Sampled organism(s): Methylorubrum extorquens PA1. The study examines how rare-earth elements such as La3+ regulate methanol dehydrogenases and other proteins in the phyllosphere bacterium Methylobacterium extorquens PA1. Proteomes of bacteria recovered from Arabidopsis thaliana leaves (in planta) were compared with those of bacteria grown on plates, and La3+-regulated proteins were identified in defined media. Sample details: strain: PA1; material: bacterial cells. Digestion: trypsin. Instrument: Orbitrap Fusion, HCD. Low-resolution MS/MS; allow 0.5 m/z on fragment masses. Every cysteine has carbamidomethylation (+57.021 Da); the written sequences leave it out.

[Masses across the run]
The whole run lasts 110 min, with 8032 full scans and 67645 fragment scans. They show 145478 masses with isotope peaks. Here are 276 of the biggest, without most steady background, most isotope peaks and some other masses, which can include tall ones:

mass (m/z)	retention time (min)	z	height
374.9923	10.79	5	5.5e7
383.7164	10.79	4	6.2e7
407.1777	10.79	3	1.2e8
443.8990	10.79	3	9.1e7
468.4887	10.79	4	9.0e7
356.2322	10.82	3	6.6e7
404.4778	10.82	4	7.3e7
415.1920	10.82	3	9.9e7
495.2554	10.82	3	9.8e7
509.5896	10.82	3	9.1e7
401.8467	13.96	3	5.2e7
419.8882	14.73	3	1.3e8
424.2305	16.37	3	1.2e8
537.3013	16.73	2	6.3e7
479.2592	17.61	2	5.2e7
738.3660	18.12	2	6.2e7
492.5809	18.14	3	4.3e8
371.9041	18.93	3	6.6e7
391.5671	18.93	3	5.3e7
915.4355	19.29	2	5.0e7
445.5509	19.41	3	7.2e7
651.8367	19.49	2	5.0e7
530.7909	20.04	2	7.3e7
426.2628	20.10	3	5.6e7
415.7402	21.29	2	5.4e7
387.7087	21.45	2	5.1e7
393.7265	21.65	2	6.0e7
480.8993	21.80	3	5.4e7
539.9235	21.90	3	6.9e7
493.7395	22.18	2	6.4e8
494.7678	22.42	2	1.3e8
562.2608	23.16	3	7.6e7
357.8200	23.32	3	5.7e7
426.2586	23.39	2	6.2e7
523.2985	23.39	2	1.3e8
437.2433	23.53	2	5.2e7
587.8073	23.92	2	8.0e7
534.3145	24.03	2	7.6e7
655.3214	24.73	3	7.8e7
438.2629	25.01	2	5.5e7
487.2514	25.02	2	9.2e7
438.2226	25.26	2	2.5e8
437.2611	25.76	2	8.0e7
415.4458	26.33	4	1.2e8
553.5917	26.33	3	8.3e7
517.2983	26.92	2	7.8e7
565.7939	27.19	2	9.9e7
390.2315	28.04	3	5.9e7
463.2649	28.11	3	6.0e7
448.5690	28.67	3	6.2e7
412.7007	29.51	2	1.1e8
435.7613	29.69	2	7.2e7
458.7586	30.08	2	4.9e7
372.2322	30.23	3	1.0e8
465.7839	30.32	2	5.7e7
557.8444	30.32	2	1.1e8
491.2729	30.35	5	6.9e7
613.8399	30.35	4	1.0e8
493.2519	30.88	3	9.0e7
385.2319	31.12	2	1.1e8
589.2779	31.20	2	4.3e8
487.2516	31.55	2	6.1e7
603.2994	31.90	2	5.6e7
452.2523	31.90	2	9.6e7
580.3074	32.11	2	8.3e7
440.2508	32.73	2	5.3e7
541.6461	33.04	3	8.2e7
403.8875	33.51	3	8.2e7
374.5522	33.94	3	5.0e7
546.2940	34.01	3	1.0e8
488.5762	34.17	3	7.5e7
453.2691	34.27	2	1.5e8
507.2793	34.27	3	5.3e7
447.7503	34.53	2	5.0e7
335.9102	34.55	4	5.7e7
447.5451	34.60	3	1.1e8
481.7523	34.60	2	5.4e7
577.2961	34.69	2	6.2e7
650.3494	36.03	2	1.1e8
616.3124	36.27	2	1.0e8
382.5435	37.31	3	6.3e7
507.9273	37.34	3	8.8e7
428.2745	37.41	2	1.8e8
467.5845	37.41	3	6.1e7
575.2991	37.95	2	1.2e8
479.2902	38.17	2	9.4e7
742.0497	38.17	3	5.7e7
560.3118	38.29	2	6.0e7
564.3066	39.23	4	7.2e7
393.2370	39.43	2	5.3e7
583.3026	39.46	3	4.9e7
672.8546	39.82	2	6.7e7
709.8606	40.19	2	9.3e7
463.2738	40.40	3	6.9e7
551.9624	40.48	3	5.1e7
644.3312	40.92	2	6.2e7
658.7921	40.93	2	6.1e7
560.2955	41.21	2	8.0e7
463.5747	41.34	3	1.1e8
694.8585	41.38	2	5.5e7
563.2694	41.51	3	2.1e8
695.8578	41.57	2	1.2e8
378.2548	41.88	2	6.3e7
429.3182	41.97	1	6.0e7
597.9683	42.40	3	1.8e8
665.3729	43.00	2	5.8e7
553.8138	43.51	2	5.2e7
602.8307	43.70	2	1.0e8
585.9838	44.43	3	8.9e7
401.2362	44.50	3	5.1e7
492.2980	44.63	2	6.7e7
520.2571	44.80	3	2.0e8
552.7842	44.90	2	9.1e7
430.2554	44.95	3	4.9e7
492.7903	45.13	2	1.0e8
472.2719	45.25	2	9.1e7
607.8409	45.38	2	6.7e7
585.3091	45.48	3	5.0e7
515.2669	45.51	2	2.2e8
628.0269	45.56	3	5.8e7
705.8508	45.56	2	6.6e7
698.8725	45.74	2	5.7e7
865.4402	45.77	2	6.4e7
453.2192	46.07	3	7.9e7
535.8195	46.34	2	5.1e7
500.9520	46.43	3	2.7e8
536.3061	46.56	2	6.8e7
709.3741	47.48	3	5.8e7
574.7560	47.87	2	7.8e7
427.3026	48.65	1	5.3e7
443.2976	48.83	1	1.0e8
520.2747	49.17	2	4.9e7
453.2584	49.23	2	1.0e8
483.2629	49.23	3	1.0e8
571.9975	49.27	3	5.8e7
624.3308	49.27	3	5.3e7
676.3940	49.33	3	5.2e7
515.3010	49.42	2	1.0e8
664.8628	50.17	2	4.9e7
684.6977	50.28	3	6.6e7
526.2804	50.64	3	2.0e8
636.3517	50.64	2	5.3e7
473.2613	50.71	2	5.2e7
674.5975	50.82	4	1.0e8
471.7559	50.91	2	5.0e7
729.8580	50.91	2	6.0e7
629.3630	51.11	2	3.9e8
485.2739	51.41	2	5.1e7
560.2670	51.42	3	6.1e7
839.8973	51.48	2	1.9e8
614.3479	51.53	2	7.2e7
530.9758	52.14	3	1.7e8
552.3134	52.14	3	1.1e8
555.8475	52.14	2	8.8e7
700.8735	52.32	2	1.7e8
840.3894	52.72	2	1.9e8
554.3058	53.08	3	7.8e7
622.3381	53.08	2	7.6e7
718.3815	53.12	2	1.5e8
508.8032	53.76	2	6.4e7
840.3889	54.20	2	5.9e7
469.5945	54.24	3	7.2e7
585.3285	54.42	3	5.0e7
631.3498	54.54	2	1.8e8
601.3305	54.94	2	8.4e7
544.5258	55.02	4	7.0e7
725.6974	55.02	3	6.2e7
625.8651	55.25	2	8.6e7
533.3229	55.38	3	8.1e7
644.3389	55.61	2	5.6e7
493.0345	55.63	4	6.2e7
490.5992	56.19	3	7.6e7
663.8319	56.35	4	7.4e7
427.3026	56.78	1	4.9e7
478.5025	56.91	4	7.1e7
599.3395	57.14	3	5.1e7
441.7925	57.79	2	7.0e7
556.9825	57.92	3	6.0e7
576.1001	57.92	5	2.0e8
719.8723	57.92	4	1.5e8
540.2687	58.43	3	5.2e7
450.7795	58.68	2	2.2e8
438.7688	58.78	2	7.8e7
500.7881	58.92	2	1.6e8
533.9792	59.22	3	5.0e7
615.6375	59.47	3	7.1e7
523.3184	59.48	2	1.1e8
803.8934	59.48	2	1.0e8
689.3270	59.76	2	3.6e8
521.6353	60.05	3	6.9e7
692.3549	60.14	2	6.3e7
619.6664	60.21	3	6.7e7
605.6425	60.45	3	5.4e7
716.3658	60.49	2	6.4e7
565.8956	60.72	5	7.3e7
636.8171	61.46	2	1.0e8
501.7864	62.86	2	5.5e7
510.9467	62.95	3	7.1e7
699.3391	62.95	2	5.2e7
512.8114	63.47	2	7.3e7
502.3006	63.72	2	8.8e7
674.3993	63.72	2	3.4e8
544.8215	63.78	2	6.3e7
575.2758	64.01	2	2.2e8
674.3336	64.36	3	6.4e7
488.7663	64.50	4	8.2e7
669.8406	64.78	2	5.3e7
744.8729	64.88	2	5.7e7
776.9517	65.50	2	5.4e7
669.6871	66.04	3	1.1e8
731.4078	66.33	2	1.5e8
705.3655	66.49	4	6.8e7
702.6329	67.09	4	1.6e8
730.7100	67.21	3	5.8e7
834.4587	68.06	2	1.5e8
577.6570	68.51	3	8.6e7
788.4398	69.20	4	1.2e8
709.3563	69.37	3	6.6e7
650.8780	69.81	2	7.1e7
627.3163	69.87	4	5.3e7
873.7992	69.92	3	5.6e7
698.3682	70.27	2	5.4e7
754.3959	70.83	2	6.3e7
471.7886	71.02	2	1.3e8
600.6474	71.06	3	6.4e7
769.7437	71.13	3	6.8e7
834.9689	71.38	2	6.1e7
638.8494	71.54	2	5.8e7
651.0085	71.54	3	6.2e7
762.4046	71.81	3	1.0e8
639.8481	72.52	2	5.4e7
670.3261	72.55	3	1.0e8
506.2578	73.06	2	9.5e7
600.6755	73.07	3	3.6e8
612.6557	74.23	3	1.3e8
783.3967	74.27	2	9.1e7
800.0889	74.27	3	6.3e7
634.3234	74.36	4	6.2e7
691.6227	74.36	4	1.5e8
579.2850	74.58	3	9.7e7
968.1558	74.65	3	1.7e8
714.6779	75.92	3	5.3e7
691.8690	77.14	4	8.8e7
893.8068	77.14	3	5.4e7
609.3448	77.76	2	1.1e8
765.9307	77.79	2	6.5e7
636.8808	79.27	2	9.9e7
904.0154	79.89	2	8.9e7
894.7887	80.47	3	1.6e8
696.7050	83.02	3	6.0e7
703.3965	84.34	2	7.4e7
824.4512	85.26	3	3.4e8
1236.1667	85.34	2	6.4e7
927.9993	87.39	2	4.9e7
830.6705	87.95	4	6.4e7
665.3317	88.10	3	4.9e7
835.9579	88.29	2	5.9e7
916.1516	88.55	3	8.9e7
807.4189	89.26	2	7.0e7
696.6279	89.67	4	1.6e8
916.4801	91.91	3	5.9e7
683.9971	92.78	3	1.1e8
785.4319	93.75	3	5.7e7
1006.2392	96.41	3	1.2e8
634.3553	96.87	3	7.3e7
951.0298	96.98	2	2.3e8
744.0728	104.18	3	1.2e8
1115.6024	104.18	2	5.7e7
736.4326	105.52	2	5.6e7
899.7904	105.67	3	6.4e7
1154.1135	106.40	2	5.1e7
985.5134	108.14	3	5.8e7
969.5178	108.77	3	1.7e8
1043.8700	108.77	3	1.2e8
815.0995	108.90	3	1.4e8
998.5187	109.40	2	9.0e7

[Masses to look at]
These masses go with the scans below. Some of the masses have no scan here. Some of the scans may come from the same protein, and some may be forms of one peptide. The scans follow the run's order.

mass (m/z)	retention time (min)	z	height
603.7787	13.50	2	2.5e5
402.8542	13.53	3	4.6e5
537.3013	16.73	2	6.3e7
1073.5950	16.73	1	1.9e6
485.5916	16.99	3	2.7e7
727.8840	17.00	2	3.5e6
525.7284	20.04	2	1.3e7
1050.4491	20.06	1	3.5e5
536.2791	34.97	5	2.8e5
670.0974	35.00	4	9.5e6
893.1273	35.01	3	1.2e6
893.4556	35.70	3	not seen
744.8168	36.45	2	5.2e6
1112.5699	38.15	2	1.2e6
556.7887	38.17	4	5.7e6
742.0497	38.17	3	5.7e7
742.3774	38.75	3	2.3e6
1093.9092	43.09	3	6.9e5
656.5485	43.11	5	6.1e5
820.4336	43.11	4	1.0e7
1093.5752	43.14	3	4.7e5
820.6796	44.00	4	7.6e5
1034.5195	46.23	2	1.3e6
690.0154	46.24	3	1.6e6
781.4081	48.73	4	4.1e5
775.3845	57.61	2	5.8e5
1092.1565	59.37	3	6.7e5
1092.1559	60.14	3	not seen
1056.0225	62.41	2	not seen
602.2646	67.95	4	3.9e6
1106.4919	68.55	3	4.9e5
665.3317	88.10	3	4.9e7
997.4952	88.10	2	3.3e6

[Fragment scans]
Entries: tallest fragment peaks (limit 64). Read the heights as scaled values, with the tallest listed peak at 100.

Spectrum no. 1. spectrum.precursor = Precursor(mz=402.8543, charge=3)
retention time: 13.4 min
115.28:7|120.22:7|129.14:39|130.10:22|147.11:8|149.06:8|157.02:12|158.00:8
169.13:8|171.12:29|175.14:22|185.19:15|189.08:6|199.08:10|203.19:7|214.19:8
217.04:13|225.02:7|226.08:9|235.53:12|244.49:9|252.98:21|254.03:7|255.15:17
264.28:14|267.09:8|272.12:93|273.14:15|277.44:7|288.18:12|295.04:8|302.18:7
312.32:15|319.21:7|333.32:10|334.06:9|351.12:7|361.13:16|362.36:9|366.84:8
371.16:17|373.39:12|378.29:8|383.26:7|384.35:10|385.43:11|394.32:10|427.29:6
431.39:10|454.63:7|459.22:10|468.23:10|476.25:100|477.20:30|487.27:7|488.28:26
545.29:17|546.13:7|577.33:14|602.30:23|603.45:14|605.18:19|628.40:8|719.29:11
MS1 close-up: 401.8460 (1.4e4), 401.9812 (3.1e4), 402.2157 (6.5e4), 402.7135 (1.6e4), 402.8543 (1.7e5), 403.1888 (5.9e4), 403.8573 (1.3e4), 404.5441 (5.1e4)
Assignment: RGFDEGGSEPR (near certain)
Peak identities: 120.22 immonium F, 129.14 a1, 175.14 y1, 214.19 b2, 255.15 y2-NH3, 272.12 y2, 361.13 b3, 383.26 y3-H2O, 459.22 b4-NH3 or b9-H2O++, 468.23 b9++, 476.25 b4, 477.20 b4 13C, 488.28 y4, 545.29 y5, 546.13 y5 13C, 602.30 y6, 719.29 b7

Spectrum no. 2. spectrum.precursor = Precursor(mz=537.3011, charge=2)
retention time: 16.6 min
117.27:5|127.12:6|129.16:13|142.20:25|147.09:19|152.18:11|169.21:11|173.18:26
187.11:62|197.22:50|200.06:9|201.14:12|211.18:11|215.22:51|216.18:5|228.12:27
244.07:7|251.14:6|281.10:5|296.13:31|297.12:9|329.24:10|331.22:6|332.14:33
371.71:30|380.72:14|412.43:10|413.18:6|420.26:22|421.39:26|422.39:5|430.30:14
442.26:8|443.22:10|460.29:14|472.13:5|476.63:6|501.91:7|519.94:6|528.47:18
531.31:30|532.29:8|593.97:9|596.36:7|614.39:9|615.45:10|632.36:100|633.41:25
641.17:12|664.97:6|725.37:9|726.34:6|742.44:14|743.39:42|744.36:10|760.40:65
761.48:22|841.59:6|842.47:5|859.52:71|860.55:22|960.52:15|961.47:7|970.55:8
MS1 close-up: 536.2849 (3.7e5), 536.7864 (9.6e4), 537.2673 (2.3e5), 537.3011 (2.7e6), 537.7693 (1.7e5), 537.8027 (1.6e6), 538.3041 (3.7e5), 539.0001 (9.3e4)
Assignment: LTVQTAQGQK (near certain)
Peak identities: 129.16 y1-H2O, 147.09 y1, 187.11 a2, 197.22 b2-H2O, 215.22 b2, 296.13 b3-H2O, 332.14 y3, 380.72 y7++, 430.30 y8++, 442.26 b4, 443.22 y4-NH3, 460.29 y4, 528.47 precursor-H2O++, 531.31 y5, 532.29 y5 13C, 596.36 b6-H2O, 614.39 b6, 632.36 y6, 633.41 y6 13C, 725.37 b7-NH3, 742.44 b7, 743.39 y7-NH3, 744.36 y7-NH3 13C, 760.40 y7, 761.48 y7 13C, 841.59 y8-H2O, 859.52 y8, 860.55 y8 13C, 960.52 y9, 961.47 y9 13C

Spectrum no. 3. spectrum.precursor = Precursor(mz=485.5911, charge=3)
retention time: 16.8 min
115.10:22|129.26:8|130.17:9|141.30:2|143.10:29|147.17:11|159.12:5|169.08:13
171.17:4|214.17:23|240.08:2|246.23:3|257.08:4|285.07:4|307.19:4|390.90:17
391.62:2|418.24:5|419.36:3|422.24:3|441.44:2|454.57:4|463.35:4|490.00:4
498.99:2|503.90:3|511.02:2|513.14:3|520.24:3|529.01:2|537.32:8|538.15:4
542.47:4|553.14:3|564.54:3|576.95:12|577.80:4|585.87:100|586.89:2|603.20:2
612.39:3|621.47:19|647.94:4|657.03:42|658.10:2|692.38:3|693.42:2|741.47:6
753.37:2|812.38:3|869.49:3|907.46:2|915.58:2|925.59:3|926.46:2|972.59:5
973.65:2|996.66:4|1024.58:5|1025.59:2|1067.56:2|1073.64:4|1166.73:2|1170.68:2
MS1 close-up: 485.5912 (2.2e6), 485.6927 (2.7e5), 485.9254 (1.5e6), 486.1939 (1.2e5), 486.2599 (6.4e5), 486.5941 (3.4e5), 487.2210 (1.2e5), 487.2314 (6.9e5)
Assignment: AAAAPTGPERDATVK (near certain)
Peak identities: 115.10 a2, 129.26 y1-H2O, 130.17 y1-NH3, 143.10 b2, 147.17 y1, 214.17 b3, 246.23 y2, 285.07 b4, 390.90 y11+++, 418.24 y4, 537.32 y10++, 576.95 y11-H2O++, 585.87 y11++, 612.39 y12-H2O++, 621.47 y12++, 657.03 y13++, 692.38 y14++, 915.58 y8, 972.59 y9, 973.65 y9 13C, 1073.64 y10, 1170.68 y11

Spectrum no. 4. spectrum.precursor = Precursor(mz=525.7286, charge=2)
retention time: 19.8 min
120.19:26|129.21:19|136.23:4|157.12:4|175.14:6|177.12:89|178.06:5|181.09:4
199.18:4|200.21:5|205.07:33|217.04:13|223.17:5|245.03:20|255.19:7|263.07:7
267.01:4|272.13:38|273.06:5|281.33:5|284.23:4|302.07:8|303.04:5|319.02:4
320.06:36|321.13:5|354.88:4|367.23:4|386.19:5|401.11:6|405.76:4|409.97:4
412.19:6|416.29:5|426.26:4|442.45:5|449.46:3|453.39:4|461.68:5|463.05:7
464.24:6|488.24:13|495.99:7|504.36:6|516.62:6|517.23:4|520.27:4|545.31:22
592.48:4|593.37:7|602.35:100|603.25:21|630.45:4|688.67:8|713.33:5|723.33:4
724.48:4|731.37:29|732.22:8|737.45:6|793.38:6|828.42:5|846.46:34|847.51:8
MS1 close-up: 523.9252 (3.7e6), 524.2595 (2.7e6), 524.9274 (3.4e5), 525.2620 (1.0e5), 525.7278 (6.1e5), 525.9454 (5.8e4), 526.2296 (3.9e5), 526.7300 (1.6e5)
Against scan 1, the neutral mass is about 156.10 Da lighter. Recurring here: that scan's y1, y2, y4, y5 and y6. Shifted by that mass: scan 1's b3 to 205.07 (b2 here), b4 to 320.06 (b3 here).
Assignment: GFDEGGSEPR (near certain)
Peak identities: 120.19 immonium F, 157.12 y1-H2O, 175.14 y1, 177.12 a2, 205.07 b2, 255.19 y2-NH3, 272.13 y2, 302.07 b3-H2O, 320.06 b3, 488.24 y4, 545.31 y5, 602.35 y6, 603.25 y6 13C, 713.33 y7-H2O, 731.37 y7, 732.22 y7 13C, 828.42 y8-H2O, 846.46 y8, 847.51 y8 13C

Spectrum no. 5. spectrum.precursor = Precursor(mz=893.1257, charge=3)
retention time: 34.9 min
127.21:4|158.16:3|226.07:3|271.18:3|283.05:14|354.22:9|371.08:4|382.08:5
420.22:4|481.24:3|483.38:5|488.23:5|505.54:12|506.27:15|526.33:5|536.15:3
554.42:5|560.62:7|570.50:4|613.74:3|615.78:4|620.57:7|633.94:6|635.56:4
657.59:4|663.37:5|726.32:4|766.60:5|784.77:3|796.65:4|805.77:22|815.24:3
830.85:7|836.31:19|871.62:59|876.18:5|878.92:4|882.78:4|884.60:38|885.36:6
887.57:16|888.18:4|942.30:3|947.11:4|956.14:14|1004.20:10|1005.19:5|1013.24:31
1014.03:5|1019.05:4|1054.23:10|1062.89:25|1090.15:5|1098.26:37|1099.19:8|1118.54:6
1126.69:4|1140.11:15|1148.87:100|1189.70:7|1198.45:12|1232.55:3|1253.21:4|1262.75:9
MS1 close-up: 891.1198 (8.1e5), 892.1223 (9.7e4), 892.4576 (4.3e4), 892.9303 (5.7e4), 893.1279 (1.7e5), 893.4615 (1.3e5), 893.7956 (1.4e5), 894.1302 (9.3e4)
Assignment: GPQVTAVNSVDTSTAEAAPPRREAPR (very likely)
Peak identities: 127.21 a2, 158.16 y1-NH3, 283.05 b3, 354.22 a4, 382.08 b4, 483.38 b5, 554.42 b6, 805.77 y15++, 836.31 b9-H2O or y24-NH3+++, 887.57 precursor-H2O+++, 956.14 y18++, 1004.20 y19-H2O++, 1013.24 y19++, 1062.89 y20++, 1098.26 y21++, 1148.87 y22++, 1198.45 y23++

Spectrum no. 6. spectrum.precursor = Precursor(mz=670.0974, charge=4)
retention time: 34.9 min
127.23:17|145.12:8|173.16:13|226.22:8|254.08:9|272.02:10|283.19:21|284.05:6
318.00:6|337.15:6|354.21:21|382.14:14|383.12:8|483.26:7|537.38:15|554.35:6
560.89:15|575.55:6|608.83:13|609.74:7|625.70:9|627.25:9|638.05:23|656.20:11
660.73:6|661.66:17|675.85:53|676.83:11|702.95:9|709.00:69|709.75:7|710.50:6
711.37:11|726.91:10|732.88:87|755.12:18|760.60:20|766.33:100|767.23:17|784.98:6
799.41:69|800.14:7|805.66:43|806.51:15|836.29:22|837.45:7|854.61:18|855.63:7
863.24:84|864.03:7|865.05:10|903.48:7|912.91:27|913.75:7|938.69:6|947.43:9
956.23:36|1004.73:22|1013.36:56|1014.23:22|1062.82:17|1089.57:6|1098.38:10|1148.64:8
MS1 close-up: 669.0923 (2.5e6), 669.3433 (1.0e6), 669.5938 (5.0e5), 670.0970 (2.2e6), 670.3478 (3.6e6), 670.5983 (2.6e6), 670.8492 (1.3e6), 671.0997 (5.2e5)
The same neutral mass as scan 5, at another charge and at about the same time. The peaks in common include scan 5's b5, b6, y15++, y18++, y19++, y20++, y21++ and y22++.
Assignment: GPQVTAVNSVDTSTAEAAPPRREAPR (near certain)
Peak identities: 127.23 a2, 272.02 y2, 283.19 b3, 354.21 a4, 382.14 b4, 483.26 b5, 537.38 b6-NH3 or y15+++, 554.35 b6, 560.89 y10++, 608.83 y17+++, 638.05 y18+++, 675.85 y19+++, 709.00 y20+++, 711.37 y13++, 755.12 y14++, 766.33 y22+++, 799.41 y23+++, 805.66 y15++, 863.24 y16++, 903.48 y17-H2O++, 912.91 y17++, 938.69 b20-H2O++, 956.23 y18++, 1013.36 y19++, 1062.82 y20++, 1098.38 y21++, 1148.64 y22++

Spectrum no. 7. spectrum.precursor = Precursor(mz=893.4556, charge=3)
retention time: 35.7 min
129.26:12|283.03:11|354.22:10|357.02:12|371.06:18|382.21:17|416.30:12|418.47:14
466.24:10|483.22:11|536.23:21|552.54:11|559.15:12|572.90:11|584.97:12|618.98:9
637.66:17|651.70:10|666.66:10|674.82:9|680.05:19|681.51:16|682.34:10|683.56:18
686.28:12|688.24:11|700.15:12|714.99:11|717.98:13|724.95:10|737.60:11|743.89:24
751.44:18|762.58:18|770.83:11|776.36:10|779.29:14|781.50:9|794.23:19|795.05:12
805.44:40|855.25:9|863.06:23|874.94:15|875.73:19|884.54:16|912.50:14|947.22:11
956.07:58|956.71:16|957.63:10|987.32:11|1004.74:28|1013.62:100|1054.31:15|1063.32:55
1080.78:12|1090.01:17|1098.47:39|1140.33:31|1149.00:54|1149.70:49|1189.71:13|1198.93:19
Assignment: GPQVTAVN[Deamidated]SVDTSTAEAAPPRREAPR (toss-up)
Peak identities: 283.03 b3, 354.22 a4, 382.21 b4, 466.24 b5-NH3, 483.22 b5, 536.23 b6-H2O, 680.05 b14++, 751.44 b8-NH3, 805.44 y15++, 855.25 b9, 863.06 y16++, 912.50 y17++, 956.07 y18++, 1013.62 y19++, 1063.32 y20++, 1098.47 y21++, 1140.33 y22-H2O++, 1149.00 y22++, 1198.93 y23++

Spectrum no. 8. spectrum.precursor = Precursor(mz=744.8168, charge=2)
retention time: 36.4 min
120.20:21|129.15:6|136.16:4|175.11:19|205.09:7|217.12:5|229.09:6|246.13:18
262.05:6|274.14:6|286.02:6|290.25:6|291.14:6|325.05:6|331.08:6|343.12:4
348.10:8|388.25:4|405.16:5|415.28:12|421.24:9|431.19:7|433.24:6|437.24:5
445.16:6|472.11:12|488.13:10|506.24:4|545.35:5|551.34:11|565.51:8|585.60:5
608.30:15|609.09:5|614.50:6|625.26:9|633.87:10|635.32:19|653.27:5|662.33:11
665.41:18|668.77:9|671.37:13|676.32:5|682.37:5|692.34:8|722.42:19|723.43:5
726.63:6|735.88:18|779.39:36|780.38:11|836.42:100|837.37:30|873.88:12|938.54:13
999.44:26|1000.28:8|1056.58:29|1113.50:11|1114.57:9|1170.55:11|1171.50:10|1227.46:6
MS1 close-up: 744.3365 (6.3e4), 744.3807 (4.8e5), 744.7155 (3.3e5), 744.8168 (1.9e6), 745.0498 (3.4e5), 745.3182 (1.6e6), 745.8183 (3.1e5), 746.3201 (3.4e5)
Assignment: FGGGGGGYGGGGGGGFDR (near certain)
Peak identities: 136.16 immonium Y, 175.11 y1, 205.09 b2, 262.05 b3, 290.25 y2, 291.14 a4, 405.16 a6, 415.28 b6-H2O, 433.24 b6, 437.24 y3, 472.11 b7-H2O, 551.34 y5, 608.30 y6, 614.50 y15++, 625.26 a8, 633.87 y16-H2O++, 635.32 b8-H2O, 653.27 b8, 662.33 y17-H2O++, 665.41 y7, 671.37 y17++, 682.37 a9, 692.34 b9-H2O, 722.42 y8, 723.43 y8 13C, 735.88 precursor-H2O++, 779.39 y9, 780.38 y9 13C, 836.42 y10, 837.37 y10 13C, 938.54 b13, 999.44 y11, 1000.28 y11 13C, 1056.58 y12, 1113.50 y13, 1114.57 y13 13C, 1170.55 y14, 1227.46 y15

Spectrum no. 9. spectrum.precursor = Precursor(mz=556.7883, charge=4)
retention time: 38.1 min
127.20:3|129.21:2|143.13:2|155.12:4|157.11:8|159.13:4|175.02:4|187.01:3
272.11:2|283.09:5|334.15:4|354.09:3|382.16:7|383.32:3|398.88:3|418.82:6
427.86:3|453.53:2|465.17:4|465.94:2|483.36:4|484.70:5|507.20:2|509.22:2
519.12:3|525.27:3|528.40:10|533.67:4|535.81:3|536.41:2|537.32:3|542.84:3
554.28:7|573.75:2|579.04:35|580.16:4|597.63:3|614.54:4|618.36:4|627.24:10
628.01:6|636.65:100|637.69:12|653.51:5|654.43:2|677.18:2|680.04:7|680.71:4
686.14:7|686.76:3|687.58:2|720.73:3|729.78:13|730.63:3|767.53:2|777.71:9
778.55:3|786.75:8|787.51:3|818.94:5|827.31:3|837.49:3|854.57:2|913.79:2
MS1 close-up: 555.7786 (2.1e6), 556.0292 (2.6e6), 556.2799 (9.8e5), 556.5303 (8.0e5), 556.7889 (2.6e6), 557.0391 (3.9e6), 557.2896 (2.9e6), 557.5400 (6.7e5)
Compared with scan 5, this peptide measures about 453.23 Da lighter. The peaks in common include that scan's b3, b4 and b6. Moved by the same mass, divided by the ion's charge: that scan's y15++ to 579.04 (y11++ here), y18++ to 729.78 (y14++ here).
Assignment: GPQVTAVNSVDTSTAEAAPPRR (near certain)
Peak identities: 155.12 b2, 175.02 y1, 283.09 b3, 382.16 b4, 465.17 b5-H2O, 525.27 y4, 528.40 y10++, 554.28 b6, 579.04 y11++, 627.24 y12-H2O++, 636.65 y12++, 729.78 y14++, 777.71 y15-H2O++ or y15-NH3++

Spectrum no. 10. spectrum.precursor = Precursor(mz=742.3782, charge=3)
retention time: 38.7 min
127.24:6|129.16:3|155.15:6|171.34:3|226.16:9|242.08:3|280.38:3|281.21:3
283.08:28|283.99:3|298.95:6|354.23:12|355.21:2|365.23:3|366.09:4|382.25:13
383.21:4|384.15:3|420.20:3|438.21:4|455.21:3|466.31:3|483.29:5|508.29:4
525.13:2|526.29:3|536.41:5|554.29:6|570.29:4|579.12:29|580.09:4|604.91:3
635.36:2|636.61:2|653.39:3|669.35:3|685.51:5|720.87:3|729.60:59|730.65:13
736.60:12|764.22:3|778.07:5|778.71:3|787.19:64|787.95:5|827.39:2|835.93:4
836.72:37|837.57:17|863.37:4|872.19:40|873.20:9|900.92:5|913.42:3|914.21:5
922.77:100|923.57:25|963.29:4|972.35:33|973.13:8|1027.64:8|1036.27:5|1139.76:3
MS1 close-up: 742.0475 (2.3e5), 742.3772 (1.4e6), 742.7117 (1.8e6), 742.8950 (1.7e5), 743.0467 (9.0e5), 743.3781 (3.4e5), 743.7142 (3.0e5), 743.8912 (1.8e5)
Against scan 9, the neutral mass is about 0.99 Da heavier. The peaks in common include scan 9's b2, b3, b4, b6, y11++ and y14++.
Assignment: GPQVTAVN[Deamidated]SVDTSTAEAAPPRR (very likely)
Peak identities: 155.15 b2, 283.08 b3, 354.23 a4, 365.23 b4-NH3, 382.25 b4, 383.21 b4 13C, 466.31 b5-NH3, 483.29 b5, 508.29 y4-NH3, 554.29 b6, 579.12 y11++, 635.36 b7-H2O, 653.39 b7, 729.60 y14++, 736.60 precursor-H2O+++, 787.19 y15++, 836.72 y16++, 872.19 y17++, 922.77 y18++, 972.35 y19++, 1036.27 y20++

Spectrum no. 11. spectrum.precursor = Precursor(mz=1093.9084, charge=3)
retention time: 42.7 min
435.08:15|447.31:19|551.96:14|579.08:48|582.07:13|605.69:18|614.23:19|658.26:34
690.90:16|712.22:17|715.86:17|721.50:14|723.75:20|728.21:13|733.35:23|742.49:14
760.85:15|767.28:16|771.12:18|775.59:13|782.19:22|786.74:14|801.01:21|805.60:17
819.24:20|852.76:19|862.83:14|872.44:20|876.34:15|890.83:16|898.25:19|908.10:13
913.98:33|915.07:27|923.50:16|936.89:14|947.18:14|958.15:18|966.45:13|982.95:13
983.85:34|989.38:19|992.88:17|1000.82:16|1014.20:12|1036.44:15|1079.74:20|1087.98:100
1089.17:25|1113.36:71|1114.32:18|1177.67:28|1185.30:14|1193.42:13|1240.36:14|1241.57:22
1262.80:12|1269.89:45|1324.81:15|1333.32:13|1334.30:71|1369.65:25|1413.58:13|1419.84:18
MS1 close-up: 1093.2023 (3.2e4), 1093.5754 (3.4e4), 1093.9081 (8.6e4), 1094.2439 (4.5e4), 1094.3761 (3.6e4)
Assignment: unknown

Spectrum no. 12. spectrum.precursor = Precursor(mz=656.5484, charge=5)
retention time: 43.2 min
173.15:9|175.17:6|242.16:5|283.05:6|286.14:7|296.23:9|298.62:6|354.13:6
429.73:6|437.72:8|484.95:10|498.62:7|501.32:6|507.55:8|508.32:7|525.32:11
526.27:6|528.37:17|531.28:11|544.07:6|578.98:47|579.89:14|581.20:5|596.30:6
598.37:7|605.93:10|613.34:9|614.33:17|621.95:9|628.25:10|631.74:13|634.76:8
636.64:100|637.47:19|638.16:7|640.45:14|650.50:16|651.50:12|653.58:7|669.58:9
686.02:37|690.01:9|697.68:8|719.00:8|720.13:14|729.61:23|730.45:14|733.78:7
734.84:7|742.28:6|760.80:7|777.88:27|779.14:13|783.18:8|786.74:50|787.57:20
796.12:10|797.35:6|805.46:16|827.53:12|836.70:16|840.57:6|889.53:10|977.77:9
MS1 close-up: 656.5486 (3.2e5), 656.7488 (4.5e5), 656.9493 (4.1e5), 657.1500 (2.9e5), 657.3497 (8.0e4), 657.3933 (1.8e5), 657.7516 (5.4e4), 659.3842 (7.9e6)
Relative to scan 9, this peptide measures about 1054.58 Da heavier. The peaks in common include scan 9's y1, y4, y11++, y12++ and y14++.
Assignment: LTVQTAQGQKGPQVTAVNSVDTSTAEAAPPRR (near certain)
Peak identities: 175.17 y1, 286.14 a3, 296.23 b3-H2O, 484.95 y9++, 525.32 y4, 528.37 b10++ or y10++, 578.98 y11++, 614.33 b6, 636.64 y12++, 669.58 b13++, 686.02 y13++, 719.00 b14++, 729.61 y14++, 786.74 y15++

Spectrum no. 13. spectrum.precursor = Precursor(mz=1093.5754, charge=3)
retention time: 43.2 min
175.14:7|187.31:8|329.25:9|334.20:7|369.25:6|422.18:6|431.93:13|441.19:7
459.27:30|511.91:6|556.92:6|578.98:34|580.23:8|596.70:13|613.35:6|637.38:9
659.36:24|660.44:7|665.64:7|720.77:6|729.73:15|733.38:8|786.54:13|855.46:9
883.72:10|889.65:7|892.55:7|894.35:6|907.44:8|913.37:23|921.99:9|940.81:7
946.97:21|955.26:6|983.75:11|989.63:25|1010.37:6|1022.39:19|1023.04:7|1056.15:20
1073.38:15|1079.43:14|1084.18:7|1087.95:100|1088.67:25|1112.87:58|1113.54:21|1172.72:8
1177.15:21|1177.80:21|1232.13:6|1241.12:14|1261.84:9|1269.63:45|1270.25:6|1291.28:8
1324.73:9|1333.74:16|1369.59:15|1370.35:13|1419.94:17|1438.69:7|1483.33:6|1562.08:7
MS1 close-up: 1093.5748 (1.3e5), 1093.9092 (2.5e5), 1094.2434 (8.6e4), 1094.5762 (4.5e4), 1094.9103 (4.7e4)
The same neutral mass as scan 12, at another charge and at about the same time. Shared peaks include that scan's y1, y11++, y14++ and y15++.
Assignment: LTVQTAQGQKGPQVTAVNSVDTSTAEAAPPRR (very likely)
Peak identities: 175.14 y1, 187.31 a2, 334.20 y6++, 556.92 b11++, 578.98 y11++, 729.73 y14++, 786.54 y15++, 921.99 y18++, 955.26 b19++, 1022.39 y30+++, 1056.15 y31+++, 1084.18 y21++, 1087.95 precursor-H2O+++, 1112.87 b22++ or y22++, 1241.12 y24++, 1269.63 y25++, 1483.33 y29++

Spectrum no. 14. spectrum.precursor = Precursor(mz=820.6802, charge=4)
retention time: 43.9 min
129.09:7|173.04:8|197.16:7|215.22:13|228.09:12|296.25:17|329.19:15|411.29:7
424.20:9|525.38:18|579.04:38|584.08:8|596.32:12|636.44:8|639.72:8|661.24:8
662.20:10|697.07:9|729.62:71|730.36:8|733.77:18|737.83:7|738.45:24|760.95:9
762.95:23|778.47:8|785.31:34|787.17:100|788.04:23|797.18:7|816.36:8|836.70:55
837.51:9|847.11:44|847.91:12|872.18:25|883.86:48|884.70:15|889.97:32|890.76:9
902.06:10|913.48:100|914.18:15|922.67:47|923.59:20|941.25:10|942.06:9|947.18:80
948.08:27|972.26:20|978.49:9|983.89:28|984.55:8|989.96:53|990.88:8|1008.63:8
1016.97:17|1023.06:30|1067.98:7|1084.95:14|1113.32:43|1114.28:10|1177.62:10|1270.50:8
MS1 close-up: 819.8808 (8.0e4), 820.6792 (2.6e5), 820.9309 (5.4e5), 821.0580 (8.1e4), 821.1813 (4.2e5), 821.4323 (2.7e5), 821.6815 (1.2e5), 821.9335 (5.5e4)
Against scan 12, the neutral mass is about 0.99 Da heavier. Shared peaks include that scan's y4, y11++, y12++, y14++ and y15++.
Assignment: LTVQTAQGQKGPQVTAVN[Deamidated]SVDTSTAEAAPPRR (very likely)
Peak identities: 197.16 b2-H2O, 215.22 b2, 296.25 b3-H2O, 411.29 y3-NH3, 424.20 b4-H2O, 525.38 y4, 579.04 y11++, 596.32 y5, 636.44 y12++, 729.62 y14++, 778.47 y7-H2O, 785.31 y23+++, 787.17 y15++, 816.36 precursor-H2O++++, 836.70 y16++, 847.11 y25+++, 872.18 y17++, 913.48 y27+++ or y18-H2O++, 922.67 y18++, 972.26 y19++, 989.96 y29+++, 1084.95 y21++, 1113.32 b22++ or y22++

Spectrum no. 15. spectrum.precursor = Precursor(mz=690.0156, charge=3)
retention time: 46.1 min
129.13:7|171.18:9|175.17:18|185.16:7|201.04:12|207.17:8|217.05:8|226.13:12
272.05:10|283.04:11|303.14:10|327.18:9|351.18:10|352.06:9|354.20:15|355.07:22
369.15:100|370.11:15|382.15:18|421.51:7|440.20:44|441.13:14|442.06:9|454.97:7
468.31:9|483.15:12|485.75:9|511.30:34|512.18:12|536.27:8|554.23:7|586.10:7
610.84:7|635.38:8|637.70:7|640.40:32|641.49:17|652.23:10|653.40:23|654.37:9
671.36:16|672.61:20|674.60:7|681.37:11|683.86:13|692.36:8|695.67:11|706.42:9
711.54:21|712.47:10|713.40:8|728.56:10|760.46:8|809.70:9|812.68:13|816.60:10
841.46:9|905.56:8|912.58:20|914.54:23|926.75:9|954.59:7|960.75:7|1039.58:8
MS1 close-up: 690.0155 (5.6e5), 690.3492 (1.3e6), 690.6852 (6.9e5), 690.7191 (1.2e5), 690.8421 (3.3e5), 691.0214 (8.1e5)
Against scan 9, the neutral mass is about 156.10 Da lighter. The peaks in common include scan 9's b3, b4, b6 and y1. Shifted by that mass: scan 9's y4 to 369.15 (y3 here).
Assignment: GPQVTAVNSVDTSTAEAAPPR (near certain)
Peak identities: 175.17 y1, 185.16 y3++, 272.05 y2, 283.04 b3, 351.18 y3-H2O, 354.20 a4, 369.15 y3, 370.11 y3 13C, 382.15 b4, 440.20 y4, 441.13 y4 13C, 468.31 b10-H2O++, 483.15 b5, 511.30 y5, 512.18 y5 13C, 536.27 b6-H2O, 554.23 b6, 635.38 b7-H2O, 640.40 y6, 641.49 y6 13C, 653.40 b7, 654.37 b7 13C, 711.54 y7, 712.47 y7 13C, 841.46 b18-H2O++

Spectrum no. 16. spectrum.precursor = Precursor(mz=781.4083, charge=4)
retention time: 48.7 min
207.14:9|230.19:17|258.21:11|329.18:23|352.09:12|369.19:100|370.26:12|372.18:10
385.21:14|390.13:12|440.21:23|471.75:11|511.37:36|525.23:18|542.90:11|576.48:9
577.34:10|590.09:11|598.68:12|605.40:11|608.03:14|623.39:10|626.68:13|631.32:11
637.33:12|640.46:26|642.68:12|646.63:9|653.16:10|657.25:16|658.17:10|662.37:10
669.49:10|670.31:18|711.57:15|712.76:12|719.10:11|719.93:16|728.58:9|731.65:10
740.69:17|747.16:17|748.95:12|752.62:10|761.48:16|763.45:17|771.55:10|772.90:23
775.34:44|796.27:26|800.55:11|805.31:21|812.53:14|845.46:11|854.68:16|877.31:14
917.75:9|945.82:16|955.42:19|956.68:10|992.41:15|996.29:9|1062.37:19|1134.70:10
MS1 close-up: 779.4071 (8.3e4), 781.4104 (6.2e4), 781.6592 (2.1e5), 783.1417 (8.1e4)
Compared with scan 12, this peptide measures about 156.10 Da lighter. Shared peaks include scan 12's b13++ and b14++. Shifted by that mass, divided by the ion's charge: scan 12's y4 to 369.19 (y3 here), y13++ to 608.03 (y12++ here).
Assignment: LTVQTAQGQKGPQVTAVNSVDTSTAEAAPPR (near certain)
Peak identities: 369.19 y3, 370.26 y3 13C, 440.21 y4, 511.37 y5, 605.40 b12++, 608.03 y12++, 623.39 y6-NH3, 640.46 y6, 669.49 b13++, 711.57 y7, 719.10 b14++, 775.34 y23+++, 805.31 b16++, 812.53 y8, 854.68 b17++, 955.42 b19++, 1062.37 b21++

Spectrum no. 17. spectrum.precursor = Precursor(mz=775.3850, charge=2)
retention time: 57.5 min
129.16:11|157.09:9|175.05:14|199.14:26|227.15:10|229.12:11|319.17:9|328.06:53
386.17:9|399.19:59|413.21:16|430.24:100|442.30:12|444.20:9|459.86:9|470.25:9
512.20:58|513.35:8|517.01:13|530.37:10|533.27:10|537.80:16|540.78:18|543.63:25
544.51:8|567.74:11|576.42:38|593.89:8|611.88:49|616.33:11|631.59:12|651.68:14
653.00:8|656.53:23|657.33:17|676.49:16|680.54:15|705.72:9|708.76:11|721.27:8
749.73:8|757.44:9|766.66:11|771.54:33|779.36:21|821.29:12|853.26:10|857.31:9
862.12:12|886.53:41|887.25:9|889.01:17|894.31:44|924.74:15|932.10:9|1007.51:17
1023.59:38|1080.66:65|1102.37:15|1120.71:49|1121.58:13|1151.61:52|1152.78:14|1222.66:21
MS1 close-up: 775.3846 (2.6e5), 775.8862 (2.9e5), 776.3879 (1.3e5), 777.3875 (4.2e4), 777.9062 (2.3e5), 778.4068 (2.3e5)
Assignment: [Formyl]-AVEAAGHDDLLPGTR (very likely)
Peak identities: 157.09 y1-H2O, 175.05 y1, 199.14 b2, 328.06 b3, 399.19 b4, 430.24 y4, 442.30 a5, 470.25 b5, 512.20 y9++, 540.78 y10++, 576.42 y11++, 611.88 y12++, 656.53 y6, 676.49 y13++, 766.66 precursor-H2O++, 771.54 y7, 779.36 b8, 886.53 y8, 894.31 b9, 1007.51 b10, 1023.59 y9, 1080.66 y10, 1120.71 b11, 1121.58 b11 13C, 1151.61 y11, 1152.78 y11 13C, 1222.66 y12

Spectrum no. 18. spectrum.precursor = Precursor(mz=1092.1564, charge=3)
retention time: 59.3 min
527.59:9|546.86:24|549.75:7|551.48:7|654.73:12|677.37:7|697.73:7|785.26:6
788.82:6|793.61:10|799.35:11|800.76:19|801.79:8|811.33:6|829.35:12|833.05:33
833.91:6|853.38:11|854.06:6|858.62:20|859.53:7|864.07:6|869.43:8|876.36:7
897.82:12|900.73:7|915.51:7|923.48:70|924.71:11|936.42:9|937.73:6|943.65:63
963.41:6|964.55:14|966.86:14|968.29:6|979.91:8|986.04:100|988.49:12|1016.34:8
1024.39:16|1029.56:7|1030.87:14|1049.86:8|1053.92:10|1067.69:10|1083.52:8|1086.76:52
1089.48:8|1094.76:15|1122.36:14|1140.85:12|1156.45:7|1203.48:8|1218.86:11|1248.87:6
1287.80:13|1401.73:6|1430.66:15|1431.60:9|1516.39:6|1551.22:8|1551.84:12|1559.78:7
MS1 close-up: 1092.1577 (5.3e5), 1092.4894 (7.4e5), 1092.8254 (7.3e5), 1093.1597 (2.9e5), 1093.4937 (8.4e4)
Assignment: GFDEGGSEPRWPDELPPSGGDRFGGGGSAGGNR (very likely)
Peak identities: 546.86 y12++, 800.76 y24+++, 833.05 y25+++, 858.62 y19++, 876.36 b9, 936.42 y11, 986.04 y30+++, 1024.39 y31+++, 1122.36 y23++, 1248.87 y25++, 1430.66 b13, 1431.60 b13 13C, 1559.78 b14

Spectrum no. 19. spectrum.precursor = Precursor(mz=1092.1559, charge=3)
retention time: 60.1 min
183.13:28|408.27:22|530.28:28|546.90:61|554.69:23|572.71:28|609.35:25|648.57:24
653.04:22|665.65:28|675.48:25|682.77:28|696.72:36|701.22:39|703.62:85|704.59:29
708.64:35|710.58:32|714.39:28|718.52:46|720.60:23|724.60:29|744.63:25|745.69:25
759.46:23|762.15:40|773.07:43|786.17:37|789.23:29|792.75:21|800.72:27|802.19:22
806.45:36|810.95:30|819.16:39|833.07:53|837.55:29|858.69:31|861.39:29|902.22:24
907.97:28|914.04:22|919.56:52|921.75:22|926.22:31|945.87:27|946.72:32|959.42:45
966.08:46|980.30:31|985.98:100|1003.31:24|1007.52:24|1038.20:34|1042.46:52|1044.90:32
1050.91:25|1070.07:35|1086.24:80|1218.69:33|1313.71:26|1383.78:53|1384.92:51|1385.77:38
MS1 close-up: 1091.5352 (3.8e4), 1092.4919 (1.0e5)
Same precursor as scan 18. Shared peaks include that scan's y12++, y19++, y24+++, y25+++ and y30+++.
Assignment: GFDEGGSEPRWPDELPPSGGDRFGGGGSAGGNR (very likely)
Peak identities: 546.90 y12++, 572.71 y19+++, 675.48 y8, 714.39 y9-H2O, 789.23 y10, 800.72 y24+++, 802.19 y18++, 833.07 y25+++, 858.69 y19++, 914.04 y20-H2O++, 980.30 y21++, 985.98 y30+++, 1086.24 precursor-H2O+++, 1218.69 b11

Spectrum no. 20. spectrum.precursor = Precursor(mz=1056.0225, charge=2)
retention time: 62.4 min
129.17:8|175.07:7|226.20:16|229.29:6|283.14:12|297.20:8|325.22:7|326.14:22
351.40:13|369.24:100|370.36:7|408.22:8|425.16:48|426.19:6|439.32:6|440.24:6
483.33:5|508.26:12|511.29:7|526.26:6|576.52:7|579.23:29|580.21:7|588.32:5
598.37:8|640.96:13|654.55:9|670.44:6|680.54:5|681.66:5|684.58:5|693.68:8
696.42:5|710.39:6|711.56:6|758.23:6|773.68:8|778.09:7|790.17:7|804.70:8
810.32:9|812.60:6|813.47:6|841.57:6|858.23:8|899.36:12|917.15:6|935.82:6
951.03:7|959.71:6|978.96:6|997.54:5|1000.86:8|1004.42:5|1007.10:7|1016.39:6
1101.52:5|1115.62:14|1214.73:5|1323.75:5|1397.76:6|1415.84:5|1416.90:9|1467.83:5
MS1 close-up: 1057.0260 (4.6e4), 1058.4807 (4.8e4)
Against scan 15, the neutral mass is about 43.01 Da heavier. The peaks in common include scan 15's y1, y3, y4 and y5. Moved by the same mass: scan 15's b3 to 326.14, b4 to 425.16, b5 to 526.26, b7 to 696.42.
Assignment: [Carbamyl]-GPQVTAVNSVDTSTAEAAPPR (very likely)
Peak identities: 175.07 y1, 326.14 b3, 351.40 y3-H2O, 369.24 y3, 370.36 y3 13C, 408.22 b4-NH3, 425.16 b4, 426.19 b4 13C, 440.24 y4, 508.26 b5-H2O, 511.29 y5, 526.26 b5, 579.23 b6-H2O, 696.42 b7, 810.32 b8, 812.60 y8, 899.36 y9, 1115.62 y11, 1214.73 y12, 1397.76 y14-H2O, 1415.84 y14

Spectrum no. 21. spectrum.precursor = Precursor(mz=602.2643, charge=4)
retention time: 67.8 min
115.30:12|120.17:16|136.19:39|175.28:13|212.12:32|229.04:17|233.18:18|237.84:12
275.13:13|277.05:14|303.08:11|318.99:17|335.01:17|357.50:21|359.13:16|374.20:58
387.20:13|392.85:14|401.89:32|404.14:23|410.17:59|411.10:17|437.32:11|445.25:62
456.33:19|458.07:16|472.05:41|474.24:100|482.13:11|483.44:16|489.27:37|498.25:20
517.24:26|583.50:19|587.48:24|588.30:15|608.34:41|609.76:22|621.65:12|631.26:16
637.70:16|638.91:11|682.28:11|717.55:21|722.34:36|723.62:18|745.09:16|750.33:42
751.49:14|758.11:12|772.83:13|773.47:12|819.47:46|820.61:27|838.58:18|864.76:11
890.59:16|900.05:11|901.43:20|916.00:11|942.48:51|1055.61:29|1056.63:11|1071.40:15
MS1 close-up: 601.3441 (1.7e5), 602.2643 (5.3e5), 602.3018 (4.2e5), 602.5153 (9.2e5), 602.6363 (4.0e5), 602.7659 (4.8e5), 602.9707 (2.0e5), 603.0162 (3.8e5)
Relative to scan 8, this peptide measures about 917.41 Da heavier. Recurring here: scan 8's y1, y3, y6 and y8.
Assignment: FGGGGSAGGNRFGGGGGGYGGGGGGGFDR (very likely)
Peak identities: 120.17 immonium F, 136.19 immonium Y, 175.28 y1, 318.99 b4, 437.32 y3, 445.25 b6-H2O, 608.34 y6, 722.34 y8, 745.09 y18++, 901.43 b11-NH3

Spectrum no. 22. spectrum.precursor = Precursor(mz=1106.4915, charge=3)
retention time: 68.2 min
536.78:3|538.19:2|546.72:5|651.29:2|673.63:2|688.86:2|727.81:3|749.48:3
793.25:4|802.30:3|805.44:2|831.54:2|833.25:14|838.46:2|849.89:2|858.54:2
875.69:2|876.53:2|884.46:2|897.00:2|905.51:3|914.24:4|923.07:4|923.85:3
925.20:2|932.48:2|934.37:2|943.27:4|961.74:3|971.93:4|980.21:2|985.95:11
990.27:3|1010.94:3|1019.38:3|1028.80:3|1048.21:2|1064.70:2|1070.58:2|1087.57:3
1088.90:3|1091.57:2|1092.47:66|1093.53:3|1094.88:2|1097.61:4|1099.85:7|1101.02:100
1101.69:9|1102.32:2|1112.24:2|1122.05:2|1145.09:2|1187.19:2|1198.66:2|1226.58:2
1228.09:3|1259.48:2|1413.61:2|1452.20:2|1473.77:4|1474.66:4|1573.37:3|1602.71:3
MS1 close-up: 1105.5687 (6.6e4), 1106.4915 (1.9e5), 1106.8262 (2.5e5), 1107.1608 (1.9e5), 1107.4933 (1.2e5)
Assignment: [Carbamyl]-GFDEGGSEPRWPDELPPSGGDRFGGGGSAGGNR (long shot)
Peak identities: 546.72 y12++, 923.07 y20++, 985.95 y30+++, 1092.47 y12, 1093.53 y12 13C, 1122.05 y23++, 1473.77 b13, 1474.66 b13 13C

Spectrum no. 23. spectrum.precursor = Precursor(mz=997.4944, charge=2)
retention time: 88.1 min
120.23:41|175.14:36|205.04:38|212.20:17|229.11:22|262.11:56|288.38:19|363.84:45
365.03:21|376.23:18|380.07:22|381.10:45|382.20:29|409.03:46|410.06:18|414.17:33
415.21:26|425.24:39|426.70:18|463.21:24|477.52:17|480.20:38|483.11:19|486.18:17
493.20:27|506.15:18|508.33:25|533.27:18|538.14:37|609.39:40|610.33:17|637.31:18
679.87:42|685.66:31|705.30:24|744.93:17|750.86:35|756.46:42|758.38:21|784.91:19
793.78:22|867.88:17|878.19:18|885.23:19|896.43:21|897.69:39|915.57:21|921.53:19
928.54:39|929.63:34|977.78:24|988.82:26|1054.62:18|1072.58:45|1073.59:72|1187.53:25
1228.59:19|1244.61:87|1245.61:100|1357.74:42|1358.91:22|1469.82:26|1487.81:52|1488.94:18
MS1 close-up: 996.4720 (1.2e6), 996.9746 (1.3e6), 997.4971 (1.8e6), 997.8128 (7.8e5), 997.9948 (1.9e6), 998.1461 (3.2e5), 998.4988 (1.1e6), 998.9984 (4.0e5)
Assignment: GFGFVELGDGSGDAFLHIR (near certain)
Peak identities: 120.23 immonium F, 175.14 y1, 205.04 b2, 262.11 b3, 288.38 y2, 425.24 y3, 508.33 b5 or y9++, 637.31 b6, 756.46 y6, 928.54 y8, 988.82 precursor-H2O++, 1054.62 y10-H2O, 1072.58 y10, 1187.53 y11, 1244.61 y12, 1357.74 y13, 1358.91 y13 13C

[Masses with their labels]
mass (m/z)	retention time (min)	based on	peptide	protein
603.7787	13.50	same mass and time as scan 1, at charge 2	RGFDEGGSEPR	Putative transcriptional regulator, cold shock protein (A0A1P8QSU0)
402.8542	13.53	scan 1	RGFDEGGSEPR	Putative transcriptional regulator, cold shock protein (A0A1P8QSU0)
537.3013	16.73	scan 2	LTVQTAQGQK	Putative transcriptional regulator, cold shock protein (A0A1P8QSU0)
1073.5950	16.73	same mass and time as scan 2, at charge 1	LTVQTAQGQK	Putative transcriptional regulator, cold shock protein (A0A1P8QSU0)
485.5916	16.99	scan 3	AAAAPTGPERDATVK	Putative transcriptional regulator, cold shock protein (A0A1P8QSU0)
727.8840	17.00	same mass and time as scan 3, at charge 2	AAAAPTGPERDATVK	Putative transcriptional regulator, cold shock protein (A0A1P8QSU0)
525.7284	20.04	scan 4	GFDEGGSEPR	Putative transcriptional regulator, cold shock protein (A0A1P8QSU0)
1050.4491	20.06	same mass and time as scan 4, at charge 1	GFDEGGSEPR	Putative transcriptional regulator, cold shock protein (A0A1P8QSU0)
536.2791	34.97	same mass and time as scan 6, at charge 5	GPQVTAVNSVDTSTAEAAPPRREAPR	Putative transcriptional regulator, cold shock protein (A0A1P8QSU0)
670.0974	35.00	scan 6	GPQVTAVNSVDTSTAEAAPPRREAPR	Putative transcriptional regulator, cold shock protein (A0A1P8QSU0)
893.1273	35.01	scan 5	GPQVTAVNSVDTSTAEAAPPRREAPR	Putative transcriptional regulator, cold shock protein (A0A1P8QSU0)
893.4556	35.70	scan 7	GPQVTAVN[Deamidated]SVDTSTAEAAPPRREAPR (only a guess)	Putative transcriptional regulator, cold shock protein (A0A1P8QSU0), if the peptide is right
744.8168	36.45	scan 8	FGGGGGGYGGGGGGGFDR	Putative transcriptional regulator, cold shock protein (A0A1P8QSU0)
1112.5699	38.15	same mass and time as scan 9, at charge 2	GPQVTAVNSVDTSTAEAAPPRR	Putative transcriptional regulator, cold shock protein (A0A1P8QSU0)
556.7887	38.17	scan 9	GPQVTAVNSVDTSTAEAAPPRR	Putative transcriptional regulator, cold shock protein (A0A1P8QSU0)
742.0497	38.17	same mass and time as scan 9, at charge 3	GPQVTAVNSVDTSTAEAAPPRR	Putative transcriptional regulator, cold shock protein (A0A1P8QSU0)
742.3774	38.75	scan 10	GPQVTAVN[Deamidated]SVDTSTAEAAPPRR	Putative transcriptional regulator, cold shock protein (A0A1P8QSU0)
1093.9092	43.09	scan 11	unknown	-
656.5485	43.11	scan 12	LTVQTAQGQKGPQVTAVNSVDTSTAEAAPPRR	Putative transcriptional regulator, cold shock protein (A0A1P8QSU0)
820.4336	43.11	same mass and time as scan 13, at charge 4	LTVQTAQGQKGPQVTAVNSVDTSTAEAAPPRR	Putative transcriptional regulator, cold shock protein (A0A1P8QSU0)
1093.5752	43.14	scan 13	LTVQTAQGQKGPQVTAVNSVDTSTAEAAPPRR	Putative transcriptional regulator, cold shock protein (A0A1P8QSU0)
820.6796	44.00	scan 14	LTVQTAQGQKGPQVTAVN[Deamidated]SVDTSTAEAAPPRR	Putative transcriptional regulator, cold shock protein (A0A1P8QSU0)
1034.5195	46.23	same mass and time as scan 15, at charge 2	GPQVTAVNSVDTSTAEAAPPR	Putative transcriptional regulator, cold shock protein (A0A1P8QSU0)
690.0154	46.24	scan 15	GPQVTAVNSVDTSTAEAAPPR	Putative transcriptional regulator, cold shock protein (A0A1P8QSU0)
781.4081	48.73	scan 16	LTVQTAQGQKGPQVTAVNSVDTSTAEAAPPR	Putative transcriptional regulator, cold shock protein (A0A1P8QSU0)
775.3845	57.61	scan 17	[Formyl]-AVEAAGHDDLLPGTR	Putative transcriptional regulator, cold shock protein (A0A1P8QSU0)
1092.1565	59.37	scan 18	GFDEGGSEPRWPDELPPSGGDRFGGGGSAGGNR	Putative transcriptional regulator, cold shock protein (A0A1P8QSU0)
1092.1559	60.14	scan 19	GFDEGGSEPRWPDELPPSGGDRFGGGGSAGGNR	Putative transcriptional regulator, cold shock protein (A0A1P8QSU0)
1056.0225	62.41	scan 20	[Carbamyl]-GPQVTAVNSVDTSTAEAAPPR	Putative transcriptional regulator, cold shock protein (A0A1P8QSU0)
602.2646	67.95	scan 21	FGGGGSAGGNRFGGGGGGYGGGGGGGFDR	Putative transcriptional regulator, cold shock protein (A0A1P8QSU0)
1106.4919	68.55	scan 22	[Carbamyl]-GFDEGGSEPRWPDELPPSGGDRFGGGGSAGGNR (only a guess)	Putative transcriptional regulator, cold shock protein (A0A1P8QSU0), if the peptide is right
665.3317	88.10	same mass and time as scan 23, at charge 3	GFGFVELGDGSGDAFLHIR	Putative transcriptional regulator, cold shock protein (A0A1P8QSU0)
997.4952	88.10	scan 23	GFGFVELGDGSGDAFLHIR	Putative transcriptional regulator, cold shock protein (A0A1P8QSU0)

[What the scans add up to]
- Scans 1, 2, 3, 4, 5, 6, 8, 9, 10, 12, 13, 14, 15, 16, 17, 18, 19, 20, 21 and 23: 14 peptides of Putative transcriptional regulator, cold shock protein (TK0001_2794, A0A1P8QSU0, Methylorubrum extorquens). These scans cover residues 13-64, 69-83 and 90-159 of its 279 residues. Scans 7 and 22 may belong here too.